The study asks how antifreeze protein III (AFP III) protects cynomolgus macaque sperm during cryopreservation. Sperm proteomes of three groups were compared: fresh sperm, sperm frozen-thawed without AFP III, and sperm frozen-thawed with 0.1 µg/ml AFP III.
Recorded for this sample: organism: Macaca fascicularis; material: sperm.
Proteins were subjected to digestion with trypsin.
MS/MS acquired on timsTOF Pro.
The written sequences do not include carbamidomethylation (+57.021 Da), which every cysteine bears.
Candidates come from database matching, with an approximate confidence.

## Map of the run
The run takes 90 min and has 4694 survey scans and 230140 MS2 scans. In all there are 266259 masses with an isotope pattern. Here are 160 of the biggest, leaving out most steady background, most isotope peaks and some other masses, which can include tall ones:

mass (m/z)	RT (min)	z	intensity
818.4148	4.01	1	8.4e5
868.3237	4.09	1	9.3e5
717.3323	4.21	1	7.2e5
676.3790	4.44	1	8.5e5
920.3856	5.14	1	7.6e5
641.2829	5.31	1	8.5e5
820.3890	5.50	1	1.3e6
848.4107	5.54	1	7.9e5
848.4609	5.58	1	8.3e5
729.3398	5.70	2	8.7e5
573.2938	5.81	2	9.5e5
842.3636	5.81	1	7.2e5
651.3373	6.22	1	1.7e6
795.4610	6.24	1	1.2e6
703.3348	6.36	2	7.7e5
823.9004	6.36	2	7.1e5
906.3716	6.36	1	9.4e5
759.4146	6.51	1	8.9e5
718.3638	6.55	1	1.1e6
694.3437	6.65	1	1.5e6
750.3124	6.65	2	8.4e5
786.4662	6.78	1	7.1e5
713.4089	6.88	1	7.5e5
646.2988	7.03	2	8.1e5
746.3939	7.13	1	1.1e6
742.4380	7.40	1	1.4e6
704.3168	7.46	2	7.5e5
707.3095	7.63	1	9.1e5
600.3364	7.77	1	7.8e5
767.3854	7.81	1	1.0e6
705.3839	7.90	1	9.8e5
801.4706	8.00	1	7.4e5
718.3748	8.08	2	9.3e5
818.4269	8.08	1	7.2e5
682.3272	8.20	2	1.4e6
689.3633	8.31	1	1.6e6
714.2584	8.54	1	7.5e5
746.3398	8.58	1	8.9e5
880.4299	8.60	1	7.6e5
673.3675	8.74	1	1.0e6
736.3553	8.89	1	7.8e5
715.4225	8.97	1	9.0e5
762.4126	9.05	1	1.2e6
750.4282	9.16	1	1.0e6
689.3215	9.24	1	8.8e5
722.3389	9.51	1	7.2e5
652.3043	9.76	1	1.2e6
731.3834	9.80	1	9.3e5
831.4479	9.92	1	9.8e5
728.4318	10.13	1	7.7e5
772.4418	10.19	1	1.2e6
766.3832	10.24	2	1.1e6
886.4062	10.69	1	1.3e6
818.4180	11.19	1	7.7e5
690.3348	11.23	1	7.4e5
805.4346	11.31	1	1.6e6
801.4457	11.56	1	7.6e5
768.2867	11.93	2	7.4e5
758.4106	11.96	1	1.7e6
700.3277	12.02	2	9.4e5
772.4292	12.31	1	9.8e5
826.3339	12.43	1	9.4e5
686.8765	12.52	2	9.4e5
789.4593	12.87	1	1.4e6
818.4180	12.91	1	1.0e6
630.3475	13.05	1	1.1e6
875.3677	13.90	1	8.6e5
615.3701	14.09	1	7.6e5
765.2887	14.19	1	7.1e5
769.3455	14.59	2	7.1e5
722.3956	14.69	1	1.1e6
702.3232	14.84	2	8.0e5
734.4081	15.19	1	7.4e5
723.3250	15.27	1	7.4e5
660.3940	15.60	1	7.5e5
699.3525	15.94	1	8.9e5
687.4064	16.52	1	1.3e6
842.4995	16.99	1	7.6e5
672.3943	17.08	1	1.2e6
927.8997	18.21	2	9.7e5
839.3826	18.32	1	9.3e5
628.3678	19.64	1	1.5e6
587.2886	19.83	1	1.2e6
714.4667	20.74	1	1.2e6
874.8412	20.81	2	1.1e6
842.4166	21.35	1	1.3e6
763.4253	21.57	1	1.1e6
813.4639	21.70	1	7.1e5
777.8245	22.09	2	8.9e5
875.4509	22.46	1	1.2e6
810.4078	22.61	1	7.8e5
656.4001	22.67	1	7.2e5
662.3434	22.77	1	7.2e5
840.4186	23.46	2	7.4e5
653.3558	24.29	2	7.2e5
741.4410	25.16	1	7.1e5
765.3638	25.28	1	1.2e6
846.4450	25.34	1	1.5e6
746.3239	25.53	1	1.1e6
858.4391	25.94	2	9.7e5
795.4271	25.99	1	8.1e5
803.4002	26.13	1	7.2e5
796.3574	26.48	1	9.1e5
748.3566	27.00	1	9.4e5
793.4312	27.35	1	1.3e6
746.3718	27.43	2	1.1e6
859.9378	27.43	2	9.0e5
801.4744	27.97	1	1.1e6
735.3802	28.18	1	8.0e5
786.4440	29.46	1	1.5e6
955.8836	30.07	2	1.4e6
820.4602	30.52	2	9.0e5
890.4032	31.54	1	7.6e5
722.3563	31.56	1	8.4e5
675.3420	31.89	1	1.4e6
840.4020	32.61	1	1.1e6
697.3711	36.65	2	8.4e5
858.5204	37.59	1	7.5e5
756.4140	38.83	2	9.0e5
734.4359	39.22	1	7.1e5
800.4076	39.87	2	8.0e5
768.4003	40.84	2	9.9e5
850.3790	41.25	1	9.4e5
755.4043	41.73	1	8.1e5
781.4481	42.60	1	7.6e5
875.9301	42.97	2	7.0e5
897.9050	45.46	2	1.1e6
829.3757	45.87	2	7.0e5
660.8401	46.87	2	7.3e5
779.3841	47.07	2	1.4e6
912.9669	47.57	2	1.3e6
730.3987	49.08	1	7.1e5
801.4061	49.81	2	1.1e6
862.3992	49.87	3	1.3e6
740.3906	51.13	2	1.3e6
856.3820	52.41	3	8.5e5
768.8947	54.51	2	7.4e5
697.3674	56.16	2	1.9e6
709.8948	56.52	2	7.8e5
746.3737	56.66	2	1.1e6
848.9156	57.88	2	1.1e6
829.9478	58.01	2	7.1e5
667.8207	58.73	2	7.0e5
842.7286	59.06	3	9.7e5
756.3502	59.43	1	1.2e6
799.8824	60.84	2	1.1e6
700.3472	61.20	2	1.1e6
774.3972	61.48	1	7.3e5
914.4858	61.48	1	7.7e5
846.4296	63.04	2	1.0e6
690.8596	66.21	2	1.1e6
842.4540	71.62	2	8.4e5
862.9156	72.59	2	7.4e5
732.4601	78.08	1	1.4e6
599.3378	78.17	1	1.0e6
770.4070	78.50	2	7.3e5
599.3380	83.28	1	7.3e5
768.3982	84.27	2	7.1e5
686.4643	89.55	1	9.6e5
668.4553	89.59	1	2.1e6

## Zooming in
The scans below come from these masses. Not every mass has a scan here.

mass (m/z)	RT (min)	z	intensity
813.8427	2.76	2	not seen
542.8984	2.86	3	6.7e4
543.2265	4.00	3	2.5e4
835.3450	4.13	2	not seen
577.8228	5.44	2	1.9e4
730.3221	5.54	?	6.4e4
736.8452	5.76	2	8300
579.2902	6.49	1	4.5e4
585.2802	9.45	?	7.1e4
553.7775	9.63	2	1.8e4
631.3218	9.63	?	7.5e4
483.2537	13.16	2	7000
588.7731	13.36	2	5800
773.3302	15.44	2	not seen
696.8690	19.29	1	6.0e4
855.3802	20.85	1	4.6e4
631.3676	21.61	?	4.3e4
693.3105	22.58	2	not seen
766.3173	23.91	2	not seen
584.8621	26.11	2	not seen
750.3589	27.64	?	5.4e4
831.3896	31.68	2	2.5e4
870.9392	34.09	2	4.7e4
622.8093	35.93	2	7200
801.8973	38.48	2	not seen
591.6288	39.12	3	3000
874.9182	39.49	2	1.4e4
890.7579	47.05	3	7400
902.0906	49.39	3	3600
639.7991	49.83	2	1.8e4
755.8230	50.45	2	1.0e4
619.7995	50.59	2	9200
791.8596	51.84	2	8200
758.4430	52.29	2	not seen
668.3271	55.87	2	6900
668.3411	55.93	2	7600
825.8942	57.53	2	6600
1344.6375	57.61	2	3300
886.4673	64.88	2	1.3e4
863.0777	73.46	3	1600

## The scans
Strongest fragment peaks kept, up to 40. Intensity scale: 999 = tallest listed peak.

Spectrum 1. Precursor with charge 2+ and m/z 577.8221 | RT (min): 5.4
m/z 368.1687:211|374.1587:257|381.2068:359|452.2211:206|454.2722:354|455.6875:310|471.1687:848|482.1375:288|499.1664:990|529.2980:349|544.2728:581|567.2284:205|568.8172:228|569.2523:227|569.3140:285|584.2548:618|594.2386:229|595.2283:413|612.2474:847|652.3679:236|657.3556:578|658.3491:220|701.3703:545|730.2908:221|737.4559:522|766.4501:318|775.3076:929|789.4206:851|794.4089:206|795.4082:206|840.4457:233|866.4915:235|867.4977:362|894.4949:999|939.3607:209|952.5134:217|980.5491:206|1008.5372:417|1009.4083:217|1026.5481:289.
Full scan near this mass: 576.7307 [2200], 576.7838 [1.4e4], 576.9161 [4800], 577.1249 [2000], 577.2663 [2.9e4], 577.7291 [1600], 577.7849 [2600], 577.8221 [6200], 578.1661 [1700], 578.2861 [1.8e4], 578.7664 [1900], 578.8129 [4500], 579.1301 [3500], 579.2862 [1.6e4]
Suggested sequence: PSIRPTLEGGK
Probability correct: 99%
Matched peaks: 894.49: b8 | 701.37: y7 | 1008.54: b10 | 454.27: b4 | 529.30: y10 2+ | 569.31: parent-NH3 2+ | 652.37: b6 | 840.45: y8-NH3 | 568.82: parent-H2O 2+

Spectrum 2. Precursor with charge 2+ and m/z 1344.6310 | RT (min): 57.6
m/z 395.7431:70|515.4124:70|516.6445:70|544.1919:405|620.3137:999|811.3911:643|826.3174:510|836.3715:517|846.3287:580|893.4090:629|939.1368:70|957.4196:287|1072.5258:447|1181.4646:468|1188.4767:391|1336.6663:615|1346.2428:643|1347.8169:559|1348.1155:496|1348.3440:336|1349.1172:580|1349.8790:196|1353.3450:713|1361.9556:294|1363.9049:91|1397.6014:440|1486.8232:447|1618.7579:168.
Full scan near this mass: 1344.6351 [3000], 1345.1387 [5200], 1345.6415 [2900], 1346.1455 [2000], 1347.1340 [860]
Suggested sequence: SPGGSSGGEGALIGSGGSPLGLGTDMGGSIR
Probability correct: 60%
Alternatives: anything else - 40%
Matched peaks: 620.31: y6 | 893.41: y9 | 826.32: b11-H2O | 1397.60: b18-H2O | 957.42: b12 | 1618.76: y18

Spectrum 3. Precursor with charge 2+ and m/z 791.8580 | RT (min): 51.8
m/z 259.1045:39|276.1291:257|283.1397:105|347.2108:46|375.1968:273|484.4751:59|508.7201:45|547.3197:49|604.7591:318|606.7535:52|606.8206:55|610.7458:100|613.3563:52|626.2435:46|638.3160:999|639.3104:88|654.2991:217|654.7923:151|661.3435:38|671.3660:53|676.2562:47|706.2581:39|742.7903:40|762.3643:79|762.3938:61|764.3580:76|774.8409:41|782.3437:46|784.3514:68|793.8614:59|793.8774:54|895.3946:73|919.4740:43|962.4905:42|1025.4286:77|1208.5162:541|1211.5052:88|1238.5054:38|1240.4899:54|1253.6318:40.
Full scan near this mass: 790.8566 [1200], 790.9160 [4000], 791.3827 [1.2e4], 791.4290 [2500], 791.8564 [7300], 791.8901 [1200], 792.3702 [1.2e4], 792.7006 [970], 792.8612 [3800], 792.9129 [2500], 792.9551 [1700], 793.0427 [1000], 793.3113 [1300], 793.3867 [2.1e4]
Suggested sequence: FQVPSEMTEDIMR
Probability correct: 75%
Alternatives: anything else - 25%
Matched peaks: 1208.52: y10 | 604.76: y10 2+ | 375.20: b3 | 276.13: b2 | 654.30: y11 2+ | 764.36: y6 | 895.39: y7 | 347.21: a3 | 259.10: b2-NH3

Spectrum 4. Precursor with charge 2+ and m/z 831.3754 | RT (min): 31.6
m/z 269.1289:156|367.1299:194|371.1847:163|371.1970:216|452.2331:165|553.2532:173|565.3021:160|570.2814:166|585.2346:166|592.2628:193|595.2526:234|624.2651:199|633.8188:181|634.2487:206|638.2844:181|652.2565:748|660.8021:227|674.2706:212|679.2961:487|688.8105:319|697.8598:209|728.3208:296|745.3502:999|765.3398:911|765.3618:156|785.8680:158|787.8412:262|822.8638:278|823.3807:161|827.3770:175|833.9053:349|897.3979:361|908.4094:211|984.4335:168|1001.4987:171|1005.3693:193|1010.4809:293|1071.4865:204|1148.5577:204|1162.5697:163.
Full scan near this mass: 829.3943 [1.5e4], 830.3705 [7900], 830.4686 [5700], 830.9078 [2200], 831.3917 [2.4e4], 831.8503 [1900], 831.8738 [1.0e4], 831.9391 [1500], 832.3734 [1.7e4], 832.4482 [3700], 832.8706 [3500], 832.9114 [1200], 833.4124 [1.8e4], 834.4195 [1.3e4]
Suggested sequence: GDLGGDHLAFSCDVAK
Probability correct: 90%
Matched peaks: 745.35: y14 2+ | 765.34: b8 | 652.26: b7 | 679.30: y6 | 897.40: y8 | 688.81: y13 2+ | 1010.48: y9 | 822.86: parent-NH3 2+ | 634.25: b7-H2O | 624.27: a7 | 367.13: GGDH internal | 592.26: y5

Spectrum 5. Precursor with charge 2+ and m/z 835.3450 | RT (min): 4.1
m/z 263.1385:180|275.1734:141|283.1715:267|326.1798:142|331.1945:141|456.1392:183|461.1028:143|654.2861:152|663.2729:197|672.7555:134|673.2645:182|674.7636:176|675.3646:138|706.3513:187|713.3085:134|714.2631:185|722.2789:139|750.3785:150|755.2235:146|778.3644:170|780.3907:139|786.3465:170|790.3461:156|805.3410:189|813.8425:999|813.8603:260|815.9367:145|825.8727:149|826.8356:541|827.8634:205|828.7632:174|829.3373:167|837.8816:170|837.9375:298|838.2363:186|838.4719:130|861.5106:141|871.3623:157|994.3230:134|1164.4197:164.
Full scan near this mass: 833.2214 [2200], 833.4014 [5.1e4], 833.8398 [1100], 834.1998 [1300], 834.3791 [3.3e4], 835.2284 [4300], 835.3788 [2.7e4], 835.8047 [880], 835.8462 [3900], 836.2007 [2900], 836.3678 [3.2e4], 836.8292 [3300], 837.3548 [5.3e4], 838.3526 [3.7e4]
Suggested sequence: not identified

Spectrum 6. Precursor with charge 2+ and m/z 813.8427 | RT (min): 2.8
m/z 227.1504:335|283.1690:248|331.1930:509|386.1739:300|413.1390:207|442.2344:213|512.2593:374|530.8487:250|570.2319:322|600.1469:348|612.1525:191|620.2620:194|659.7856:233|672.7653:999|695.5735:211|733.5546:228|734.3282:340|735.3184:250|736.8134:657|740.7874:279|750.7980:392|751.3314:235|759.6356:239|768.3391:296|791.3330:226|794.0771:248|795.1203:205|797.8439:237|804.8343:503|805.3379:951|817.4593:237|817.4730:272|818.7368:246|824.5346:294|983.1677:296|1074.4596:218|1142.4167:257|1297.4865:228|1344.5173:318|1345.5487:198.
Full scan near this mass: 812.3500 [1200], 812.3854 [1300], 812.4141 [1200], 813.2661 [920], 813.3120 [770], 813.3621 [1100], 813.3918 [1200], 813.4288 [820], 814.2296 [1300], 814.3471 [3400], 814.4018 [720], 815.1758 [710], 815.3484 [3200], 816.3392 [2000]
Suggested sequence: GPKPCTDHNCEPSK
Probability correct: 90%
Matched peaks: 672.77: y11 2+ | 805.34: parent-NH3 2+ | 736.81: y12 2+ | 331.19: y3 | 804.83: parent-H2O 2+ | 1344.52: y11 | 740.79: b13 2+ | 283.17: b3 | 442.23: y4-H2O | 620.26: y5

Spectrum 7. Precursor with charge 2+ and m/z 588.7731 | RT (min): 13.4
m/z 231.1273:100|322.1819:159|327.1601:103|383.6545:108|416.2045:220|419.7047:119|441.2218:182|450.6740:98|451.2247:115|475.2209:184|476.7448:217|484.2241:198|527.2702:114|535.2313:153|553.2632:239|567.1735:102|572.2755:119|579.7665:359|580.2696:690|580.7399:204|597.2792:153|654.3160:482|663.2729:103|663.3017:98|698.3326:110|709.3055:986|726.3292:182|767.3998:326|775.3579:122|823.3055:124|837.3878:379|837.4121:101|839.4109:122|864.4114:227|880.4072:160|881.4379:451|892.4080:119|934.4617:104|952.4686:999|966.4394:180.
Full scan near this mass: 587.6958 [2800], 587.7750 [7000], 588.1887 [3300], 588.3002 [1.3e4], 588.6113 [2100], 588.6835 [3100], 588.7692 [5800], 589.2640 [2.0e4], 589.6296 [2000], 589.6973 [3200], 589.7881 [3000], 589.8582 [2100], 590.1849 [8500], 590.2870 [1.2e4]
Suggested sequence: (-17.03)-QVEKEEEFR
Probability correct: 99%
Matched peaks: 709.31: y5 | 580.27: y4 | 579.77: parent-H2O 2+ | 475.22: y7-NH3 2+ | 726.33: b6 | 966.44: y7 | 322.18: y2 | 597.28: b5 | 451.22: y3 | 837.41: y6

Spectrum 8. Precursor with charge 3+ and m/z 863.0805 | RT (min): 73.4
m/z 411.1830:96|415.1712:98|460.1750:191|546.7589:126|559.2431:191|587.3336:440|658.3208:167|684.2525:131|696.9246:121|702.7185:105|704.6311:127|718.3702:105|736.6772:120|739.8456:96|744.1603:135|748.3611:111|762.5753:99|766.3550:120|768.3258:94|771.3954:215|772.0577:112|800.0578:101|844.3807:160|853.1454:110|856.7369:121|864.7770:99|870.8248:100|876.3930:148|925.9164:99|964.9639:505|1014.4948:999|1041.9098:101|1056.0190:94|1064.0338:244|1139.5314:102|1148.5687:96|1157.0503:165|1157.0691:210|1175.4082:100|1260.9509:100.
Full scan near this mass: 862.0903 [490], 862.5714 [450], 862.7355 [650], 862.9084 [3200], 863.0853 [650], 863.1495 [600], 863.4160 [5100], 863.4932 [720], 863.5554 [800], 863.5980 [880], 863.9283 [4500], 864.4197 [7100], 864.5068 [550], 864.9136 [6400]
Suggested sequence: DGTWVVLQNCHLATSWMPTLEK as its M+1 isotope
Probability correct: 90%
Matched peaks: 1014.49: y17 2+ | 964.96: y16 2+ | 587.33: y5 | 1064.03: y18 2+ | 771.40: b7 | 1157.07: y19 2+ | 460.18: b4 | 559.24: b5 | 658.32: b6 | 844.38: y14 2+ | 546.76: y9 2+ | 856.74: parent-H2O 3+ | 718.37: y6 | 925.92: b16-H2O 2+ | 1148.57: y19-NH3 2+

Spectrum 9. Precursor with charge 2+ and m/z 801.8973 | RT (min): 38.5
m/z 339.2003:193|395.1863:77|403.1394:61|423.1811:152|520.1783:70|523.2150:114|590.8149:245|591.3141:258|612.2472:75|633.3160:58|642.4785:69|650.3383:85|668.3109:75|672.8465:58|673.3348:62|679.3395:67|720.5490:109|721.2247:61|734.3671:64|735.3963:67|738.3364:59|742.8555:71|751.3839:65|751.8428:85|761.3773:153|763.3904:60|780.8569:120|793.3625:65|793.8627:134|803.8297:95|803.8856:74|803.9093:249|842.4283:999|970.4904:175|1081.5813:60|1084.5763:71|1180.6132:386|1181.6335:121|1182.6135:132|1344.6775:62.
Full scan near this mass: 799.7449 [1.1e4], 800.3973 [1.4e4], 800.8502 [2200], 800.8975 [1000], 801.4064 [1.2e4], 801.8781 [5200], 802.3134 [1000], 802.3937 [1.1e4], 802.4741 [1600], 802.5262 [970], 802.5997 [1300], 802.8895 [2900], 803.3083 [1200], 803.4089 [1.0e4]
Suggested sequence: TSAYPLQPEDVNLR
Probability correct: 70%
Alternatives: anything else - 30%
Matched peaks: 842.43: y7 | 1180.61: y10 | 591.31: y10 2+ isotope | 590.81: y10 2+ | 339.20: PLQ internal | 970.49: y8 | 761.38: b7 | 423.18: b4 | 395.19: a4 | 742.86: y13-NH3 2+ | 751.38: y13 2+ | 633.32: b6

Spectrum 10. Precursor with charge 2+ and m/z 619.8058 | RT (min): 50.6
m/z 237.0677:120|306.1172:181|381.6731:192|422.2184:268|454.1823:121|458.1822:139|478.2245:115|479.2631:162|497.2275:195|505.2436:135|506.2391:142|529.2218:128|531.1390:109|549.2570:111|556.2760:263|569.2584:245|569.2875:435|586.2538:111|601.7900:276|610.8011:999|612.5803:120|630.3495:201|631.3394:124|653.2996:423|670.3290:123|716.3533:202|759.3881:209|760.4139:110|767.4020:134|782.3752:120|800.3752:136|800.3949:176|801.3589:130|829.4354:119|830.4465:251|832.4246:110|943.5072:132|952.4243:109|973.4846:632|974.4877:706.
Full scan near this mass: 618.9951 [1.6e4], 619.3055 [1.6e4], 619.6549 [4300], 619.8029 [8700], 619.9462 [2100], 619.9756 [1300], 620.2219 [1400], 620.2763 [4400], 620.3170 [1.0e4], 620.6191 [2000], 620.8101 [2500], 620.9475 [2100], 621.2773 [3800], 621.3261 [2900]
Suggested sequence: QHGSLFFSTSK
Probability correct: 99%
Matched peaks: 610.80: parent-H2O 2+ | 974.49: y9 isotope | 973.48: y9 | 569.29: y5 | 653.30: b6-NH3 | 422.22: y4 | 716.35: y6 | 306.12: b3-NH3 | 800.38: b7-NH3 | 505.24: b5-H2O | 670.33: b6 | 829.44: y7

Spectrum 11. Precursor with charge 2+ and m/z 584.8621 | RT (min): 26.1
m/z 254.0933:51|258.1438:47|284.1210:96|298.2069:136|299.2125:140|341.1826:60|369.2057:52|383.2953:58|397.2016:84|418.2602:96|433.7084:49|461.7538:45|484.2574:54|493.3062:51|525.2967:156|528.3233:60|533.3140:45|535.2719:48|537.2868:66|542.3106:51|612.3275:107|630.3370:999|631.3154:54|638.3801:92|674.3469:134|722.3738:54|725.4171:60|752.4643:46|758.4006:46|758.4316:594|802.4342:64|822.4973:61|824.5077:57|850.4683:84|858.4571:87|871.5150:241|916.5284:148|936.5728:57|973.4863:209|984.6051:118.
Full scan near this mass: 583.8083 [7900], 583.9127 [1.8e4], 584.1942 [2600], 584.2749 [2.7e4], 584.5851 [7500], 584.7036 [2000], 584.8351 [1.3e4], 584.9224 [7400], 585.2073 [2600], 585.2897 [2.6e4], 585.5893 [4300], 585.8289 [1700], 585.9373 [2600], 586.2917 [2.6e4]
Suggested sequence: LALIKPDAISK
Probability correct: 99%
Matched peaks: 630.34: y6 | 758.43: y7 | 871.52: y8 | 298.21: b3 | 984.61: y9 | 612.33: y6-H2O | 418.26: y4 | 284.12: PDA internal | 397.20: PDAI internal | 822.50: b8 | 528.32: y10 2+ | 258.14: y5-H2O 2+

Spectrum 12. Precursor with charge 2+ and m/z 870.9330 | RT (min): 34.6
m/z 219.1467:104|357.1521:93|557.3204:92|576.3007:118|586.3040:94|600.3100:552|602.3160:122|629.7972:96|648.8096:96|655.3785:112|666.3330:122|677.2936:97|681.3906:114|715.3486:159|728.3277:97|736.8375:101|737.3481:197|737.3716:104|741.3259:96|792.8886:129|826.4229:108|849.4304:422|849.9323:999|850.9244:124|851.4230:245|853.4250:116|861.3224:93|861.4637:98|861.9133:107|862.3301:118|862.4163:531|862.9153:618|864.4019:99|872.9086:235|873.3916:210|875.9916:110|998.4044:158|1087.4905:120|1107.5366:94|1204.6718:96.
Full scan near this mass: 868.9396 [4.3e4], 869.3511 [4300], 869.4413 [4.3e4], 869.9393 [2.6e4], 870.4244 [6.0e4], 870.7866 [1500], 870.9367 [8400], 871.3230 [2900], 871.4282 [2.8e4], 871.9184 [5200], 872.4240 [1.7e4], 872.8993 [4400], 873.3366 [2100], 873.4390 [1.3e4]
Suggested sequence: GVIVDK(+43.01)DFSHPQMPK
Probability correct: 30%
Alternatives: anything else - 70%
Matched peaks: 862.92: parent-NH3 2+ isotope | 600.31: y5 | 862.42: parent-NH3 2+ | 792.89: y13 2+ | 655.38: b6 | 737.37: y6

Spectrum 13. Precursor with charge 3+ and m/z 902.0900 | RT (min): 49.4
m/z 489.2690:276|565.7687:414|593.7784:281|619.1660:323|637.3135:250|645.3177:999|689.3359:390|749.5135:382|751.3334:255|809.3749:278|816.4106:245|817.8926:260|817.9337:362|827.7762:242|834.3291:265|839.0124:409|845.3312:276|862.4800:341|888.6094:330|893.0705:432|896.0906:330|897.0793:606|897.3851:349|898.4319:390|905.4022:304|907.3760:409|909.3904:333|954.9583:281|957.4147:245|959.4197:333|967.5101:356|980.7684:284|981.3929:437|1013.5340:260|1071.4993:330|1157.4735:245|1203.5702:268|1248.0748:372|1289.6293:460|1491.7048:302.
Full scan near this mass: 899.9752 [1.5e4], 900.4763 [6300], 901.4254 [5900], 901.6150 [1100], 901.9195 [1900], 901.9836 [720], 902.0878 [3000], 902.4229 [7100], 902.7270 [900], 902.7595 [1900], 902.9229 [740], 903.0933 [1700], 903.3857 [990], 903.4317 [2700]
Suggested sequence: SPGGSSGGEGALIGSGGSPLGLGTDM(+15.99)GGSIR
Probability correct: 60%
Alternatives: anything else - 40%
Matched peaks: 645.32: y13 2+ | 1289.63: y13 | 909.39: y9 | 896.09: parent-H2O 3+ | 809.37: y18-NH3 2+ | 489.27: y5 | 1203.57: y27 2+ | 817.89: y18 2+ | 751.33: y7 | 957.41: b12

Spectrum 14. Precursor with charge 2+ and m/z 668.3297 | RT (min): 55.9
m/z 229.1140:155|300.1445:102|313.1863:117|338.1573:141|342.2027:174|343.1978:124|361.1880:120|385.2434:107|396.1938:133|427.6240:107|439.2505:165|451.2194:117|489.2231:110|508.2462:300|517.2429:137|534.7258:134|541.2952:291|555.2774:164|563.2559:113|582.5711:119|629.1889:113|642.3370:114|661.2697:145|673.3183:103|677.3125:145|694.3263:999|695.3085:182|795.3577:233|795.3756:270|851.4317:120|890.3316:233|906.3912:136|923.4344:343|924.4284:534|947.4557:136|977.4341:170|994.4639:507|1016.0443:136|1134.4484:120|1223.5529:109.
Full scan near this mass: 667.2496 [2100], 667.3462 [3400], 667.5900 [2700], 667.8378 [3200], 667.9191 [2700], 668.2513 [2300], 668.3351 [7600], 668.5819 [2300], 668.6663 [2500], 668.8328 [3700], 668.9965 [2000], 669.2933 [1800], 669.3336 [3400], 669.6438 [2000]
Suggested sequence: LDLAQTWGEFR
Probability correct: 99%
Matched peaks: 694.33: y5 | 994.46: y8 | 923.43: y7 | 508.25: y4 | 541.30: b5 | 795.38: y6 | 342.20: b3 | 977.43: y8-NH3 | 229.11: b2 | 677.31: y5-NH3 | 906.39: y7-NH3 | 313.19: LAQ internal | 451.22: y3 | 642.34: b6 | 489.22: y8-NH3 2+

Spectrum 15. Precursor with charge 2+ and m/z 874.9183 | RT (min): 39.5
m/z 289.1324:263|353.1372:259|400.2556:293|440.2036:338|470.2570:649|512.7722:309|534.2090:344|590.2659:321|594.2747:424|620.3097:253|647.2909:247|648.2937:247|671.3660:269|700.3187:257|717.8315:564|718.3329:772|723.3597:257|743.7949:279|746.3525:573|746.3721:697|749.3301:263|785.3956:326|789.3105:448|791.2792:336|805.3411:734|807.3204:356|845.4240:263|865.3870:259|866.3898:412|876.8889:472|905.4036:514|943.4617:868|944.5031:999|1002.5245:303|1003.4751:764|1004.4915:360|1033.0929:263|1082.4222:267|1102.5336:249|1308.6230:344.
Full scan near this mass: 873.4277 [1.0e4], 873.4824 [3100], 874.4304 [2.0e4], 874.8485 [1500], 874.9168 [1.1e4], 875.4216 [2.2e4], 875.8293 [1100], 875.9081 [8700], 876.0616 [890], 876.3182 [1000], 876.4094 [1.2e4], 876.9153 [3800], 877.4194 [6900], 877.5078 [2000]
Suggested sequence: YPAN(+0.98)SIVVVGGCPVCR
Probability correct: 55%
Alternatives: anything else - 45%
Matched peaks: 944.50: b9 | 1003.48: y9 | 805.34: y7 | 746.37: b7 | 866.39: parent-NH3 2+ | 534.21: b5 | 845.42: b8 | 1102.53: y10 | 647.29: b6

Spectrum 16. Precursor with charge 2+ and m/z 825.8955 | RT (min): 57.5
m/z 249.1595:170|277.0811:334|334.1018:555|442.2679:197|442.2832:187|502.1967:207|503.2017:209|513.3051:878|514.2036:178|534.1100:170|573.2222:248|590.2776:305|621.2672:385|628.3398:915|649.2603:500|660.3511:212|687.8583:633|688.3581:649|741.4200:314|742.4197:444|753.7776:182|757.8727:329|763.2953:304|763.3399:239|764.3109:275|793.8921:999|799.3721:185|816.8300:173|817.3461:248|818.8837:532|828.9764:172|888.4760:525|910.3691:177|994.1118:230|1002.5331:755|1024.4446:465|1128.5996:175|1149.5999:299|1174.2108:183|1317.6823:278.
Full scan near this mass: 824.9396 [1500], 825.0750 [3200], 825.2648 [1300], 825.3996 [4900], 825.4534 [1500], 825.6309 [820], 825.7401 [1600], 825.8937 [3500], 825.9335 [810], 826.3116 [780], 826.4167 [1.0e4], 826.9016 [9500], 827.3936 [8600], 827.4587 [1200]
Suggested sequence: M(+15.99)EGPAFNFLDAPAVR
Probability correct: 99%
Matched peaks: 793.89: parent-CH4SO 2+ | 628.34: y6 | 513.31: y5 | 1002.53: y9 | 688.36: y13 2+ isotope | 687.86: y13 2+ | 334.10: b3 | 888.48: y8 | 649.26: b6 | 621.27: a6 | 277.08: b2 | 741.42: y7 | 763.30: b7 | 1149.60: y10 | 1317.68: y12 | 502.20: b5 | 442.28: y4 | 910.37: b8

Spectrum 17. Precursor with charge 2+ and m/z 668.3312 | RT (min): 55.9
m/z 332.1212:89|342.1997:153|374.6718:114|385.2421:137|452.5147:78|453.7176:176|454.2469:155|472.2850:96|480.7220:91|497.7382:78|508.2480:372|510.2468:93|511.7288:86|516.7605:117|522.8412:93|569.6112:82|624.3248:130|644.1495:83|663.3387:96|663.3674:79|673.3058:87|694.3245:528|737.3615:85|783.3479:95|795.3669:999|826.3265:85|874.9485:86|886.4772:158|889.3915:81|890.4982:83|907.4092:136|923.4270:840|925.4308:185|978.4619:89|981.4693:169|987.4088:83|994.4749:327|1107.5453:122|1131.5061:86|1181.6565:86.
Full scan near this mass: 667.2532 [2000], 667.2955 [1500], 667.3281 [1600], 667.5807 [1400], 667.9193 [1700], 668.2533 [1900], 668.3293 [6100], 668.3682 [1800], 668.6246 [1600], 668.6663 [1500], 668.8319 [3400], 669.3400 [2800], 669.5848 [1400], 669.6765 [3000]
The same precursor as scan 14 and at about the same time. Recurring here: that scan's b3, y4, y5, y6, y7 and y8.
Suggested sequence: LDLAQTWGEFR
Probability correct: 99%
Matched peaks: 795.37: y6 | 923.43: y7 | 694.32: y5 | 508.25: y4 | 994.47: y8 | 342.20: b3 | 624.32: b6-H2O | 1107.55: y9 | 497.74: y8 2+

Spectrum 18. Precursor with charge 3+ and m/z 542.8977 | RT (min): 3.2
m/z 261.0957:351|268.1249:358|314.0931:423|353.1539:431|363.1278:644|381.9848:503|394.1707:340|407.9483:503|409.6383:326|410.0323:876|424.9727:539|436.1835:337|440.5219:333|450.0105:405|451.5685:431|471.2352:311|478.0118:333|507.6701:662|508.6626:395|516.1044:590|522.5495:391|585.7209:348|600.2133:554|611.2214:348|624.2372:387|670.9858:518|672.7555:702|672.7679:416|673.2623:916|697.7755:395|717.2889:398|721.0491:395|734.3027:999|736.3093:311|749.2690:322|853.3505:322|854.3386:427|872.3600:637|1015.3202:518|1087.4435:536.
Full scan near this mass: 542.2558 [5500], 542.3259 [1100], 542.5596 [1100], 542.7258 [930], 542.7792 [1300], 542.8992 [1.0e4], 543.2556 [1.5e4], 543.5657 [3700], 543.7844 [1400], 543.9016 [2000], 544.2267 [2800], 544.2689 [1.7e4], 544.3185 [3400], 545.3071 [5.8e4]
Suggested sequence: GPKPCTDHNCEPSK
Probability correct: 90%
Matched peaks: 734.30: y6 | 1087.44: y9 | 854.34: y7-NH3 | 672.77: y11 2+ | 717.29: y6-NH3 | 624.24: y10 2+ | 611.22: PCTDH internal | 436.18: y7 2+ | 853.35: y7-H2O

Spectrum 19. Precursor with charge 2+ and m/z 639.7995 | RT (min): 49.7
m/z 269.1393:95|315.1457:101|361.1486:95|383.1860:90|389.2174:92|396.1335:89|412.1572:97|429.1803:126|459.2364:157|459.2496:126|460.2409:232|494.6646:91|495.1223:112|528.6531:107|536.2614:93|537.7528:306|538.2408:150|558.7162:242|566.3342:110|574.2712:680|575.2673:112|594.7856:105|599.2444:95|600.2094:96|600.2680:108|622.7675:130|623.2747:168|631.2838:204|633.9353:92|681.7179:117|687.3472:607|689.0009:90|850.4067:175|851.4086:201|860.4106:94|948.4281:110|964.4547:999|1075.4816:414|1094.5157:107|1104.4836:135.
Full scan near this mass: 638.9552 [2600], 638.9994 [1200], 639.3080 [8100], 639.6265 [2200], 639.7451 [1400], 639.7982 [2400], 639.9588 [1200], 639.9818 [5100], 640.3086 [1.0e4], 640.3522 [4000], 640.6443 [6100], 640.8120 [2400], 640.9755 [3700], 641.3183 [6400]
Suggested sequence: WQNYLDFHR
Probability correct: 99%
Matched peaks: 964.45: y7 | 574.27: y4 | 687.35: y5 | 1075.48: y8-NH3 | 537.75: y8-H2O 2+ | 631.28: parent-NH3 2+ | 850.41: y6 | 538.24: y8-NH3 2+ | 1104.48: b8 | 429.18: b3 | 459.25: y3 | 315.15: b2 | 412.16: b3-NH3

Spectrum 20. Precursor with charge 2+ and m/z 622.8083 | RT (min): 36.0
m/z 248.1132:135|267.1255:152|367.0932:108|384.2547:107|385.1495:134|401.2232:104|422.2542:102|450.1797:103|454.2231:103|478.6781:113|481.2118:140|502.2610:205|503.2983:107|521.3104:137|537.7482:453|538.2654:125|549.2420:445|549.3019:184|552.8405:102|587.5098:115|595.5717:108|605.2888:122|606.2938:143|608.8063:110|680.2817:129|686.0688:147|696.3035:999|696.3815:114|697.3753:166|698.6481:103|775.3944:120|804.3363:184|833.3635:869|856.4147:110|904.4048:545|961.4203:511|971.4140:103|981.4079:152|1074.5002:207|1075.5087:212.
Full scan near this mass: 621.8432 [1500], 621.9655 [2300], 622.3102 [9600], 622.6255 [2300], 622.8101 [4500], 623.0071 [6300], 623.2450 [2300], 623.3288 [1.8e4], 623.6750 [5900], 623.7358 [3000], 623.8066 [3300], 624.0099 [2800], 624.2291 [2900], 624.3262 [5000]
Suggested sequence: GLLGAHFVCDR
Probability correct: 99%
Matched peaks: 696.30: y5 | 833.36: y6 | 904.40: y7 | 961.42: y8 | 537.75: y9 2+ | 549.24: y4 | 1075.51: y9 isotope | 1074.50: y9 | 549.30: b6 | 481.21: y8 2+ | 521.31: a6 | 696.38: b7 | 450.18: y3

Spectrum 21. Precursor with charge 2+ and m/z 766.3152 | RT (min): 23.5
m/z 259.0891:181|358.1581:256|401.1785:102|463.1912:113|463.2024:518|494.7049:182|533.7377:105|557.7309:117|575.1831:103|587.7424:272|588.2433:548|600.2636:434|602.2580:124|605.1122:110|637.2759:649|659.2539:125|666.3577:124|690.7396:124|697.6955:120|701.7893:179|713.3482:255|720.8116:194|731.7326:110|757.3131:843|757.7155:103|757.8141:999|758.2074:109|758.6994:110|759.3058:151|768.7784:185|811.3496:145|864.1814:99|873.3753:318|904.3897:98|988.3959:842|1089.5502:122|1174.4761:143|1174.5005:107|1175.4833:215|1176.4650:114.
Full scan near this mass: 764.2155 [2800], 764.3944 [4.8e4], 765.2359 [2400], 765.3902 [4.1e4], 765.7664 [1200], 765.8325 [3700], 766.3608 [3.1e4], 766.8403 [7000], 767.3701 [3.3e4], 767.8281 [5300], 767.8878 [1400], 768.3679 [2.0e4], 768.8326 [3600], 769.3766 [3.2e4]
Suggested sequence: EEVWDCLHCQR
Probability correct: 99%
Matched peaks: 757.81: parent-NH3 2+ | 757.31: parent-H2O 2+ | 988.40: y7 | 637.28: y9 2+ | 463.20: y3 | 600.26: y4 | 873.38: y6 | 587.74: y8 2+ | 358.16: b3 | 713.35: y5 | 494.70: y7 2+ | 259.09: b2 | 701.79: y10 2+ | 1174.48: y8 | 659.25: b5 | 401.18: VWD internal

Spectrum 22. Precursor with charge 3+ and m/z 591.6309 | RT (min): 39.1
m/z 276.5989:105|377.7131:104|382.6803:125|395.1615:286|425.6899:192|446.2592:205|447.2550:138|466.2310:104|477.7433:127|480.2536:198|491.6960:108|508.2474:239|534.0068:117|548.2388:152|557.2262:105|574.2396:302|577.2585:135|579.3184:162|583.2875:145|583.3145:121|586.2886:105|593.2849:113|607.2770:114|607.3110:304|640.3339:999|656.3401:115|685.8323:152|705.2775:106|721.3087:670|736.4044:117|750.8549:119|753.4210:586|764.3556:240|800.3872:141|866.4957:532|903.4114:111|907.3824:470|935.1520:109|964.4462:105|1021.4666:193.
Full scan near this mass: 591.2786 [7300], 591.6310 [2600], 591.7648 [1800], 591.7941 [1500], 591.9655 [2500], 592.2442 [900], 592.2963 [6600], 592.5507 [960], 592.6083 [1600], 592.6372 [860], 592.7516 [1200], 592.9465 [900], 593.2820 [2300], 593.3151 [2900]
Suggested sequence: DSNKEFWLLGHAEVK
Probability correct: 99%
Matched peaks: 640.33: y6 | 721.31: b6 | 753.42: y7 | 866.50: y8 | 907.38: b7 | 574.24: b5 | 395.16: GHAE internal | 764.36: b13 2+ | 446.26: y4 | 583.31: y5 | 656.34: y11-NH3 2+

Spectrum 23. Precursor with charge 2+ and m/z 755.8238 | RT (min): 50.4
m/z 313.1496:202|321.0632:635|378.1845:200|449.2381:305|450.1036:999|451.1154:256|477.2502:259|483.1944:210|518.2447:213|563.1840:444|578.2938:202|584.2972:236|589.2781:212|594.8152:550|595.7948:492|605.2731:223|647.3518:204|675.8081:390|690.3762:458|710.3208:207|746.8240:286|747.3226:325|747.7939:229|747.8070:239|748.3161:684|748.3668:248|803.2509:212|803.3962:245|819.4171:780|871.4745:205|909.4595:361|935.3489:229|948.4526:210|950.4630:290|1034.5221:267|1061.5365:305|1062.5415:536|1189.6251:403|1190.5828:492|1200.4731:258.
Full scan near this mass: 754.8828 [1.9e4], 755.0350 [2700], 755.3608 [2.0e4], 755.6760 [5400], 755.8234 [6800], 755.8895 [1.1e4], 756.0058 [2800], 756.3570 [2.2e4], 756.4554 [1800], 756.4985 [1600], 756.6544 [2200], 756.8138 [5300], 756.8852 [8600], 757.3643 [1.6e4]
Suggested sequence: CCELEELQHHR
Probability correct: 99%
Matched peaks: 450.10: b3 | 819.42: y6 | 321.06: b2 | 595.79: y9 2+ | 1190.58: y9 | 690.38: y5 | 563.18: b4 | 675.81: y10 2+ | 747.32: parent-NH3 2+ | 449.24: y3 | 1061.54: y8 | 746.82: parent-H2O 2+ | 803.25: b6-H2O | 948.45: y7

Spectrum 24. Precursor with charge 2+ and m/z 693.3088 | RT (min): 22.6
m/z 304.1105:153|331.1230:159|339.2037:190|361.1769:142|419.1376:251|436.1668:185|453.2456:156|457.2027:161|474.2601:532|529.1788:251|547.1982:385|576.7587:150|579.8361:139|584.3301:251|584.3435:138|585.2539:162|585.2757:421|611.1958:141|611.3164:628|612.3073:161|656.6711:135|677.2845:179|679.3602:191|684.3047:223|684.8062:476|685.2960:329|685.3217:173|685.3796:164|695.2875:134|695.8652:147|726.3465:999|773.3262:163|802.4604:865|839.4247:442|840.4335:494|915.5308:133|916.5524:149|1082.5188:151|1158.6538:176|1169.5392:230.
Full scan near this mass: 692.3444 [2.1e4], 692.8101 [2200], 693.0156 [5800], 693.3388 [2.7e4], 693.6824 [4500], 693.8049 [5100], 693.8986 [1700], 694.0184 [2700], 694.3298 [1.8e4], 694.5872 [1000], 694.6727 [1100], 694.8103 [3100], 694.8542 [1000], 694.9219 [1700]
Suggested sequence: SESDQIDHLADR
Probability correct: 99%
Matched peaks: 726.35: y6 | 611.32: y5 | 474.26: y4 | 684.81: parent-NH3 2+ | 839.42: y7 | 585.28: y10 2+ | 547.20: b5 | 419.14: b4 | 529.18: b5-H2O | 1169.54: y10 | 684.30: parent-H2O 2+ | 331.12: SDQ internal | 304.11: b3 | 1082.52: y9 | 576.76: y10-NH3 2+ | 361.18: y3

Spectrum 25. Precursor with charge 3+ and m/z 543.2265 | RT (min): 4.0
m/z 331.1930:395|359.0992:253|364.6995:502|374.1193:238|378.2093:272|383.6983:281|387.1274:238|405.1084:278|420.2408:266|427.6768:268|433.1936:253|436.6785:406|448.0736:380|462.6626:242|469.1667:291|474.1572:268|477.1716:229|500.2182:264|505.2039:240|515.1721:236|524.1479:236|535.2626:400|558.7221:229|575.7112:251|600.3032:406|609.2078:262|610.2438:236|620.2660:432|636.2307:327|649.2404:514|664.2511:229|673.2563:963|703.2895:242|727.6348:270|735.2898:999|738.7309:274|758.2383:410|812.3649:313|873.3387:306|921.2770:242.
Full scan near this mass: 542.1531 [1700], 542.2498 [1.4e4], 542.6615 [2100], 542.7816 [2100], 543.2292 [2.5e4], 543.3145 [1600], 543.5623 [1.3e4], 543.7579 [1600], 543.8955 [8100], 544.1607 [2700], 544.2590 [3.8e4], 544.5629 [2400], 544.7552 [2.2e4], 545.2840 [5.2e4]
Relative to scan 18, this peptide measures about 0.99 Da heavier. Moved by the same mass, divided by the ion's charge: scan 18's y6 to 735.29, y7 2+ to 436.68, y11 2+ to 673.26.
Suggested sequence: GPKPCTDHN(+0.98)CEPSK
Probability correct: 90%
Matched peaks: 735.29: y6 | 673.26: y11 2+ | 649.24: b11 2+ | 620.27: y5 | 436.68: y7 2+ | 331.19: y3 | 469.17: TDHN(+0.98) internal | 427.68: y7-H2O 2+ | 474.16: PCTD internal | 575.71: b10-H2O 2+ | 387.13: CEP internal | 664.25: y11-H2O 2+

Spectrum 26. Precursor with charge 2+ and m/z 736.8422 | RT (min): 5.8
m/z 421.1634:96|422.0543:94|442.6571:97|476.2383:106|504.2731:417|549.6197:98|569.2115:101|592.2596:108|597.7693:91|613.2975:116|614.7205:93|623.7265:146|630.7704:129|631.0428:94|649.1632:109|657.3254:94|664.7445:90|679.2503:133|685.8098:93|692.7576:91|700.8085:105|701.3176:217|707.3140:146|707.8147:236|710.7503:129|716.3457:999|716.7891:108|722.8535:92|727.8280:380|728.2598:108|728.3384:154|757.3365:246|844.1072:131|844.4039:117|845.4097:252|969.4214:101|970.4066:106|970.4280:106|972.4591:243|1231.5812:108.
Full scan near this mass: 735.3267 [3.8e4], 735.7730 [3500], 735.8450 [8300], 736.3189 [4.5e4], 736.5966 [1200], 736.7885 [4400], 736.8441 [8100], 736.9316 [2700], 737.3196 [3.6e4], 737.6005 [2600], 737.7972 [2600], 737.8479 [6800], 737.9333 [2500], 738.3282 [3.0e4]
Suggested sequence: KDEQQQPDLSER
Probability correct: 90%
Matched peaks: 716.35: y6 | 504.27: y4 | 757.34: b6 | 972.46: y8 | 844.40: y7 | 970.43: b8 isotope | 969.42: b8

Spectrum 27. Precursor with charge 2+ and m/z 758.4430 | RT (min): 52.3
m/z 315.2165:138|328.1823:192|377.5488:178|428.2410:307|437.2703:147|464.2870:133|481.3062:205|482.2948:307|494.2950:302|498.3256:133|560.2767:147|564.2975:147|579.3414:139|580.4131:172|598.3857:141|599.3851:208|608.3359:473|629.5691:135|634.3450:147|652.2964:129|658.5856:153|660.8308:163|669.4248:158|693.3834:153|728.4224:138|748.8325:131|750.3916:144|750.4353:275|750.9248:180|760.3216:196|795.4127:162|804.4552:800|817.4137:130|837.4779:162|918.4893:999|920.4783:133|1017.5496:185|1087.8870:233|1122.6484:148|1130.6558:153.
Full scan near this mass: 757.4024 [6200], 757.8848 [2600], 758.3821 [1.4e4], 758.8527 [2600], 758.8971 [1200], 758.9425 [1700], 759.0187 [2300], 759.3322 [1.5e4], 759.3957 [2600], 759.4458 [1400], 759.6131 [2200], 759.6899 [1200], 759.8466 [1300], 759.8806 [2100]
Suggested sequence: LK(+43.01)TLVNPVNVTFK
Probability correct: 40%
Alternatives: anything else - 60%
Matched peaks: 918.49: y8 | 804.46: y7 | 608.34: y5 | 482.29: b4-NH3 | 494.30: y4 | 481.31: b4-H2O | 1017.55: y9 | 693.38: y12-NH3 2+ | 1130.66: y10 | 598.39: b5

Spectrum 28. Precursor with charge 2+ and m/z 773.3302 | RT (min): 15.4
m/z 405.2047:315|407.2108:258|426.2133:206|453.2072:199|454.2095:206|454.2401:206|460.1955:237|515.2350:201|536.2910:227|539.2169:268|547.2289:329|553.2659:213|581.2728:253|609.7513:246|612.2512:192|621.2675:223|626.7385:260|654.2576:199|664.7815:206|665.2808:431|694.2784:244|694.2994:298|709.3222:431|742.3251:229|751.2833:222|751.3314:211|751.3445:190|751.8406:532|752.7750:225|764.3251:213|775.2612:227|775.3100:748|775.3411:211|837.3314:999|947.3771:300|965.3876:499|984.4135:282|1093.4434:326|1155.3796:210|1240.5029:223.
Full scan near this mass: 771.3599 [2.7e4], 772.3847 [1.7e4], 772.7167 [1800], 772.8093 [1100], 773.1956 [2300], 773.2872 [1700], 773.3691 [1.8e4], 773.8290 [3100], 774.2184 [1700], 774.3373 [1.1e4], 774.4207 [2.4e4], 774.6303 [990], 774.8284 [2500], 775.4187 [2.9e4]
Suggested sequence: AAYFQQGDMESNGK
Probability correct: 90%
Matched peaks: 837.33: y8 | 965.39: y9 | 665.28: y6 | 709.32: b6 | 547.23: y10 2+ | 1093.44: y10 | 405.20: y4 | 947.38: y9-H2O | 1240.50: y11 | 764.33: parent-H2O 2+ | 453.21: b4 | 612.25: y11-NH3 2+

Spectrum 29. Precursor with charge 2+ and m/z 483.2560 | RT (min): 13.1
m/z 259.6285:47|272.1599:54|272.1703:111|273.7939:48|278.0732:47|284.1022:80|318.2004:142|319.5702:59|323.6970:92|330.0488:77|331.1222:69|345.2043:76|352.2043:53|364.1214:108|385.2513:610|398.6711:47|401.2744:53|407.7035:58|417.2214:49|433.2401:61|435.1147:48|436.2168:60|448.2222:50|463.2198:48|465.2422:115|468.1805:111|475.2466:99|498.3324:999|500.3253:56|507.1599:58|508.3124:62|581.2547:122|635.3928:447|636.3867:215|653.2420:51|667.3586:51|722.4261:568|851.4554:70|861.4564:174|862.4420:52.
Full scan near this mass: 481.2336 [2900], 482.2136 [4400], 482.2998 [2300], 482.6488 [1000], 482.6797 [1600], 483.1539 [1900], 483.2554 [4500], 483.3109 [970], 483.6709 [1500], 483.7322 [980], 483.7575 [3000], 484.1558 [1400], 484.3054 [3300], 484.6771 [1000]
Suggested sequence: NESHLLPR
Probability correct: 99%
Matched peaks: 498.33: y4 | 385.25: y3 | 722.43: y6 | 635.39: y5 | 318.20: y5 2+ | 272.17: y2 | 468.18: b4 | 331.12: b3

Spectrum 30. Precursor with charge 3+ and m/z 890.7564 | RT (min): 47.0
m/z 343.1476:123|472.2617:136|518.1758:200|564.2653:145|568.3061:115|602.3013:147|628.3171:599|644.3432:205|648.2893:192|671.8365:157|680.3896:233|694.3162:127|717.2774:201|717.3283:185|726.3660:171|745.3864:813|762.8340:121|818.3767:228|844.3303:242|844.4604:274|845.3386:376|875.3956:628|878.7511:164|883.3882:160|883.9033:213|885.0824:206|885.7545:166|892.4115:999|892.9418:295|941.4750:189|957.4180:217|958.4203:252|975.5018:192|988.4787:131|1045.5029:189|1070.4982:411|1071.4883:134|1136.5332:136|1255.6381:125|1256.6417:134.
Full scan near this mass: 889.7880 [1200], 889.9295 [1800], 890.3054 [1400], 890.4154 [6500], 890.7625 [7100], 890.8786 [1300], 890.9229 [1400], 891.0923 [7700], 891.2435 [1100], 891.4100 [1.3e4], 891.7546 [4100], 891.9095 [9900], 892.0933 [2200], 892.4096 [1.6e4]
Suggested sequence: SPGGSSGGEGALIGSGGSPLGLGTDMGGS(-18.01)IR
Probability correct: 35%
Alternatives: anything else - 65%
Matched peaks: 875.40: y9 | 628.32: y13 2+ | 1070.50: b13 | 958.42: b12 isotope | 844.33: b11 | 818.38: y8 | 957.42: b12 | 885.08: parent-NH3 3+ | 1045.50: y11 | 717.33: y7 | 671.84: y14 2+ | 602.30: y6 | 1256.64: y13 isotope | 988.48: y10 | 1255.64: y13

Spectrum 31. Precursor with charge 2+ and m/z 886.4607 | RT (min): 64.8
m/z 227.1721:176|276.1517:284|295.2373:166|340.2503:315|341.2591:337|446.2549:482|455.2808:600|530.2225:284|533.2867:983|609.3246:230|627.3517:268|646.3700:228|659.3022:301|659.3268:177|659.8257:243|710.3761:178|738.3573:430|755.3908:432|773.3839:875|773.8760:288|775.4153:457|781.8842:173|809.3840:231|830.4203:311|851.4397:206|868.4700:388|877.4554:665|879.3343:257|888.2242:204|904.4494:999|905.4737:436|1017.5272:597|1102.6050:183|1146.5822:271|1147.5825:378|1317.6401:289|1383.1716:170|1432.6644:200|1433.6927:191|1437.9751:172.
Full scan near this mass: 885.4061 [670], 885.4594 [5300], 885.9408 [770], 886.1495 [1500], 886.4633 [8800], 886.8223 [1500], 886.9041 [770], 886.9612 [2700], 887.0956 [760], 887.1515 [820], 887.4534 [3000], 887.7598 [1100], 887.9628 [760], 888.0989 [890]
Suggested sequence: LILDGNEIEEISGLEK
Probability correct: 99%
Matched peaks: 904.45: y8 | 533.29: y5 | 773.38: y14 2+ | 877.46: parent-H2O 2+ | 455.28: b4 | 1017.53: y9 | 446.25: y4 | 775.42: y7 | 755.39: b7 | 738.36: b7-NH3 | 868.47: b8 | 1147.58: y10 isotope | 340.25: b3 | 1317.64: y12 | 276.15: y2 | 1146.58: y10 | 659.83: y12 2+ isotope | 609.32: b6-NH3 | 646.37: y6 | 851.44: b8-NH3 | 1432.66: y13 | 659.33: y12 2+ | 227.17: b2

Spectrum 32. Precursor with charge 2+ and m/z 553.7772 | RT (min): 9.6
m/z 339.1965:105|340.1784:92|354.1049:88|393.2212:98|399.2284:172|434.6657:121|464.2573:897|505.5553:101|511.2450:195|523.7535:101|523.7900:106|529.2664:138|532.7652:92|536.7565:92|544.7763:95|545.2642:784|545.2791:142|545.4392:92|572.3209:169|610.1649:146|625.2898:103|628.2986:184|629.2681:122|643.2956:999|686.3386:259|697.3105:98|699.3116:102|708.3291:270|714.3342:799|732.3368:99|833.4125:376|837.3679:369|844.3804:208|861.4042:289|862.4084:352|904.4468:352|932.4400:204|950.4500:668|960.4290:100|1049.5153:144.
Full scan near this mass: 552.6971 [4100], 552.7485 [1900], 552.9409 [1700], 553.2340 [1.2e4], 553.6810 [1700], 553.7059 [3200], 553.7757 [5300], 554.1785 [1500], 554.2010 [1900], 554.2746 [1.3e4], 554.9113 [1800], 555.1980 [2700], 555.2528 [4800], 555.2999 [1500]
Suggested sequence: RLEEDAFAR
Probability correct: 99%
Matched peaks: 643.30: b5 | 464.26: y4 | 714.33: b6 | 545.26: parent-NH3 2+ | 950.45: y8 | 833.41: a7 | 837.37: y7 | 904.45: a8 | 861.40: b7 | 708.33: y6 | 686.34: a6 | 844.38: b7-NH3 | 932.44: b8 | 511.25: b4-NH3 | 399.23: b3 | 625.29: b5-H2O | 393.22: y3 | 697.31: b6-NH3 | 544.78: parent-H2O 2+

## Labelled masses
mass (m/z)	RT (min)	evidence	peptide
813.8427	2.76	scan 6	GPKPCTDHNCEPSK
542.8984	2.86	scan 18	GPKPCTDHNCEPSK
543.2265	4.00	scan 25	GPKPCTDHN(+0.98)CEPSK
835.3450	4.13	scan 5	unknown
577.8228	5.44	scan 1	PSIRPTLEGGK
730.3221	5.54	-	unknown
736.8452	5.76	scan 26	KDEQQQPDLSER
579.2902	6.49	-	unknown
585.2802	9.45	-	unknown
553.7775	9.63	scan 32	RLEEDAFAR
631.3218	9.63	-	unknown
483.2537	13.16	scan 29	NESHLLPR
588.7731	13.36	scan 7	(-17.03)-QVEKEEEFR
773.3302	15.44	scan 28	AAYFQQGDMESNGK
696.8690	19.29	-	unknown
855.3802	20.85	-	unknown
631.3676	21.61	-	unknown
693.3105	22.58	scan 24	SESDQIDHLADR
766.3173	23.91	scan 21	EEVWDCLHCQR
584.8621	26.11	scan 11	LALIKPDAISK
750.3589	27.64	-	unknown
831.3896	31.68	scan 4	GDLGGDHLAFSCDVAK
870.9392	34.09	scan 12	GVIVDK(+43.01)DFSHPQMPK (only a guess)
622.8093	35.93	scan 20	GLLGAHFVCDR
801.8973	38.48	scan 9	TSAYPLQPEDVNLR (uncertain)
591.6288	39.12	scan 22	DSNKEFWLLGHAEVK
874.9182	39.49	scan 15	YPAN(+0.98)SIVVVGGCPVCR (uncertain)
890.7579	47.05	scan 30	SPGGSSGGEGALIGSGGSPLGLGTDMGGS(-18.01)IR (only a guess)
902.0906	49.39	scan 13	SPGGSSGGEGALIGSGGSPLGLGTDM(+15.99)GGSIR (uncertain)
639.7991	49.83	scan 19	WQNYLDFHR
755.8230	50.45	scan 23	CCELEELQHHR
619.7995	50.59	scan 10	QHGSLFFSTSK
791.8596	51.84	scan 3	FQVPSEMTEDIMR (uncertain)
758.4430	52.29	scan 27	LK(+43.01)TLVNPVNVTFK (only a guess)
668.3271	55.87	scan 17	LDLAQTWGEFR
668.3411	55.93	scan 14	LDLAQTWGEFR
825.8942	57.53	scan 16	M(+15.99)EGPAFNFLDAPAVR
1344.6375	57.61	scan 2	SPGGSSGGEGALIGSGGSPLGLGTDMGGSIR (uncertain)
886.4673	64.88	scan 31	LILDGNEIEEISGLEK
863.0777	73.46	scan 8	DGTWVVLQNCHLATSWMPTLEK as its M+1 isotope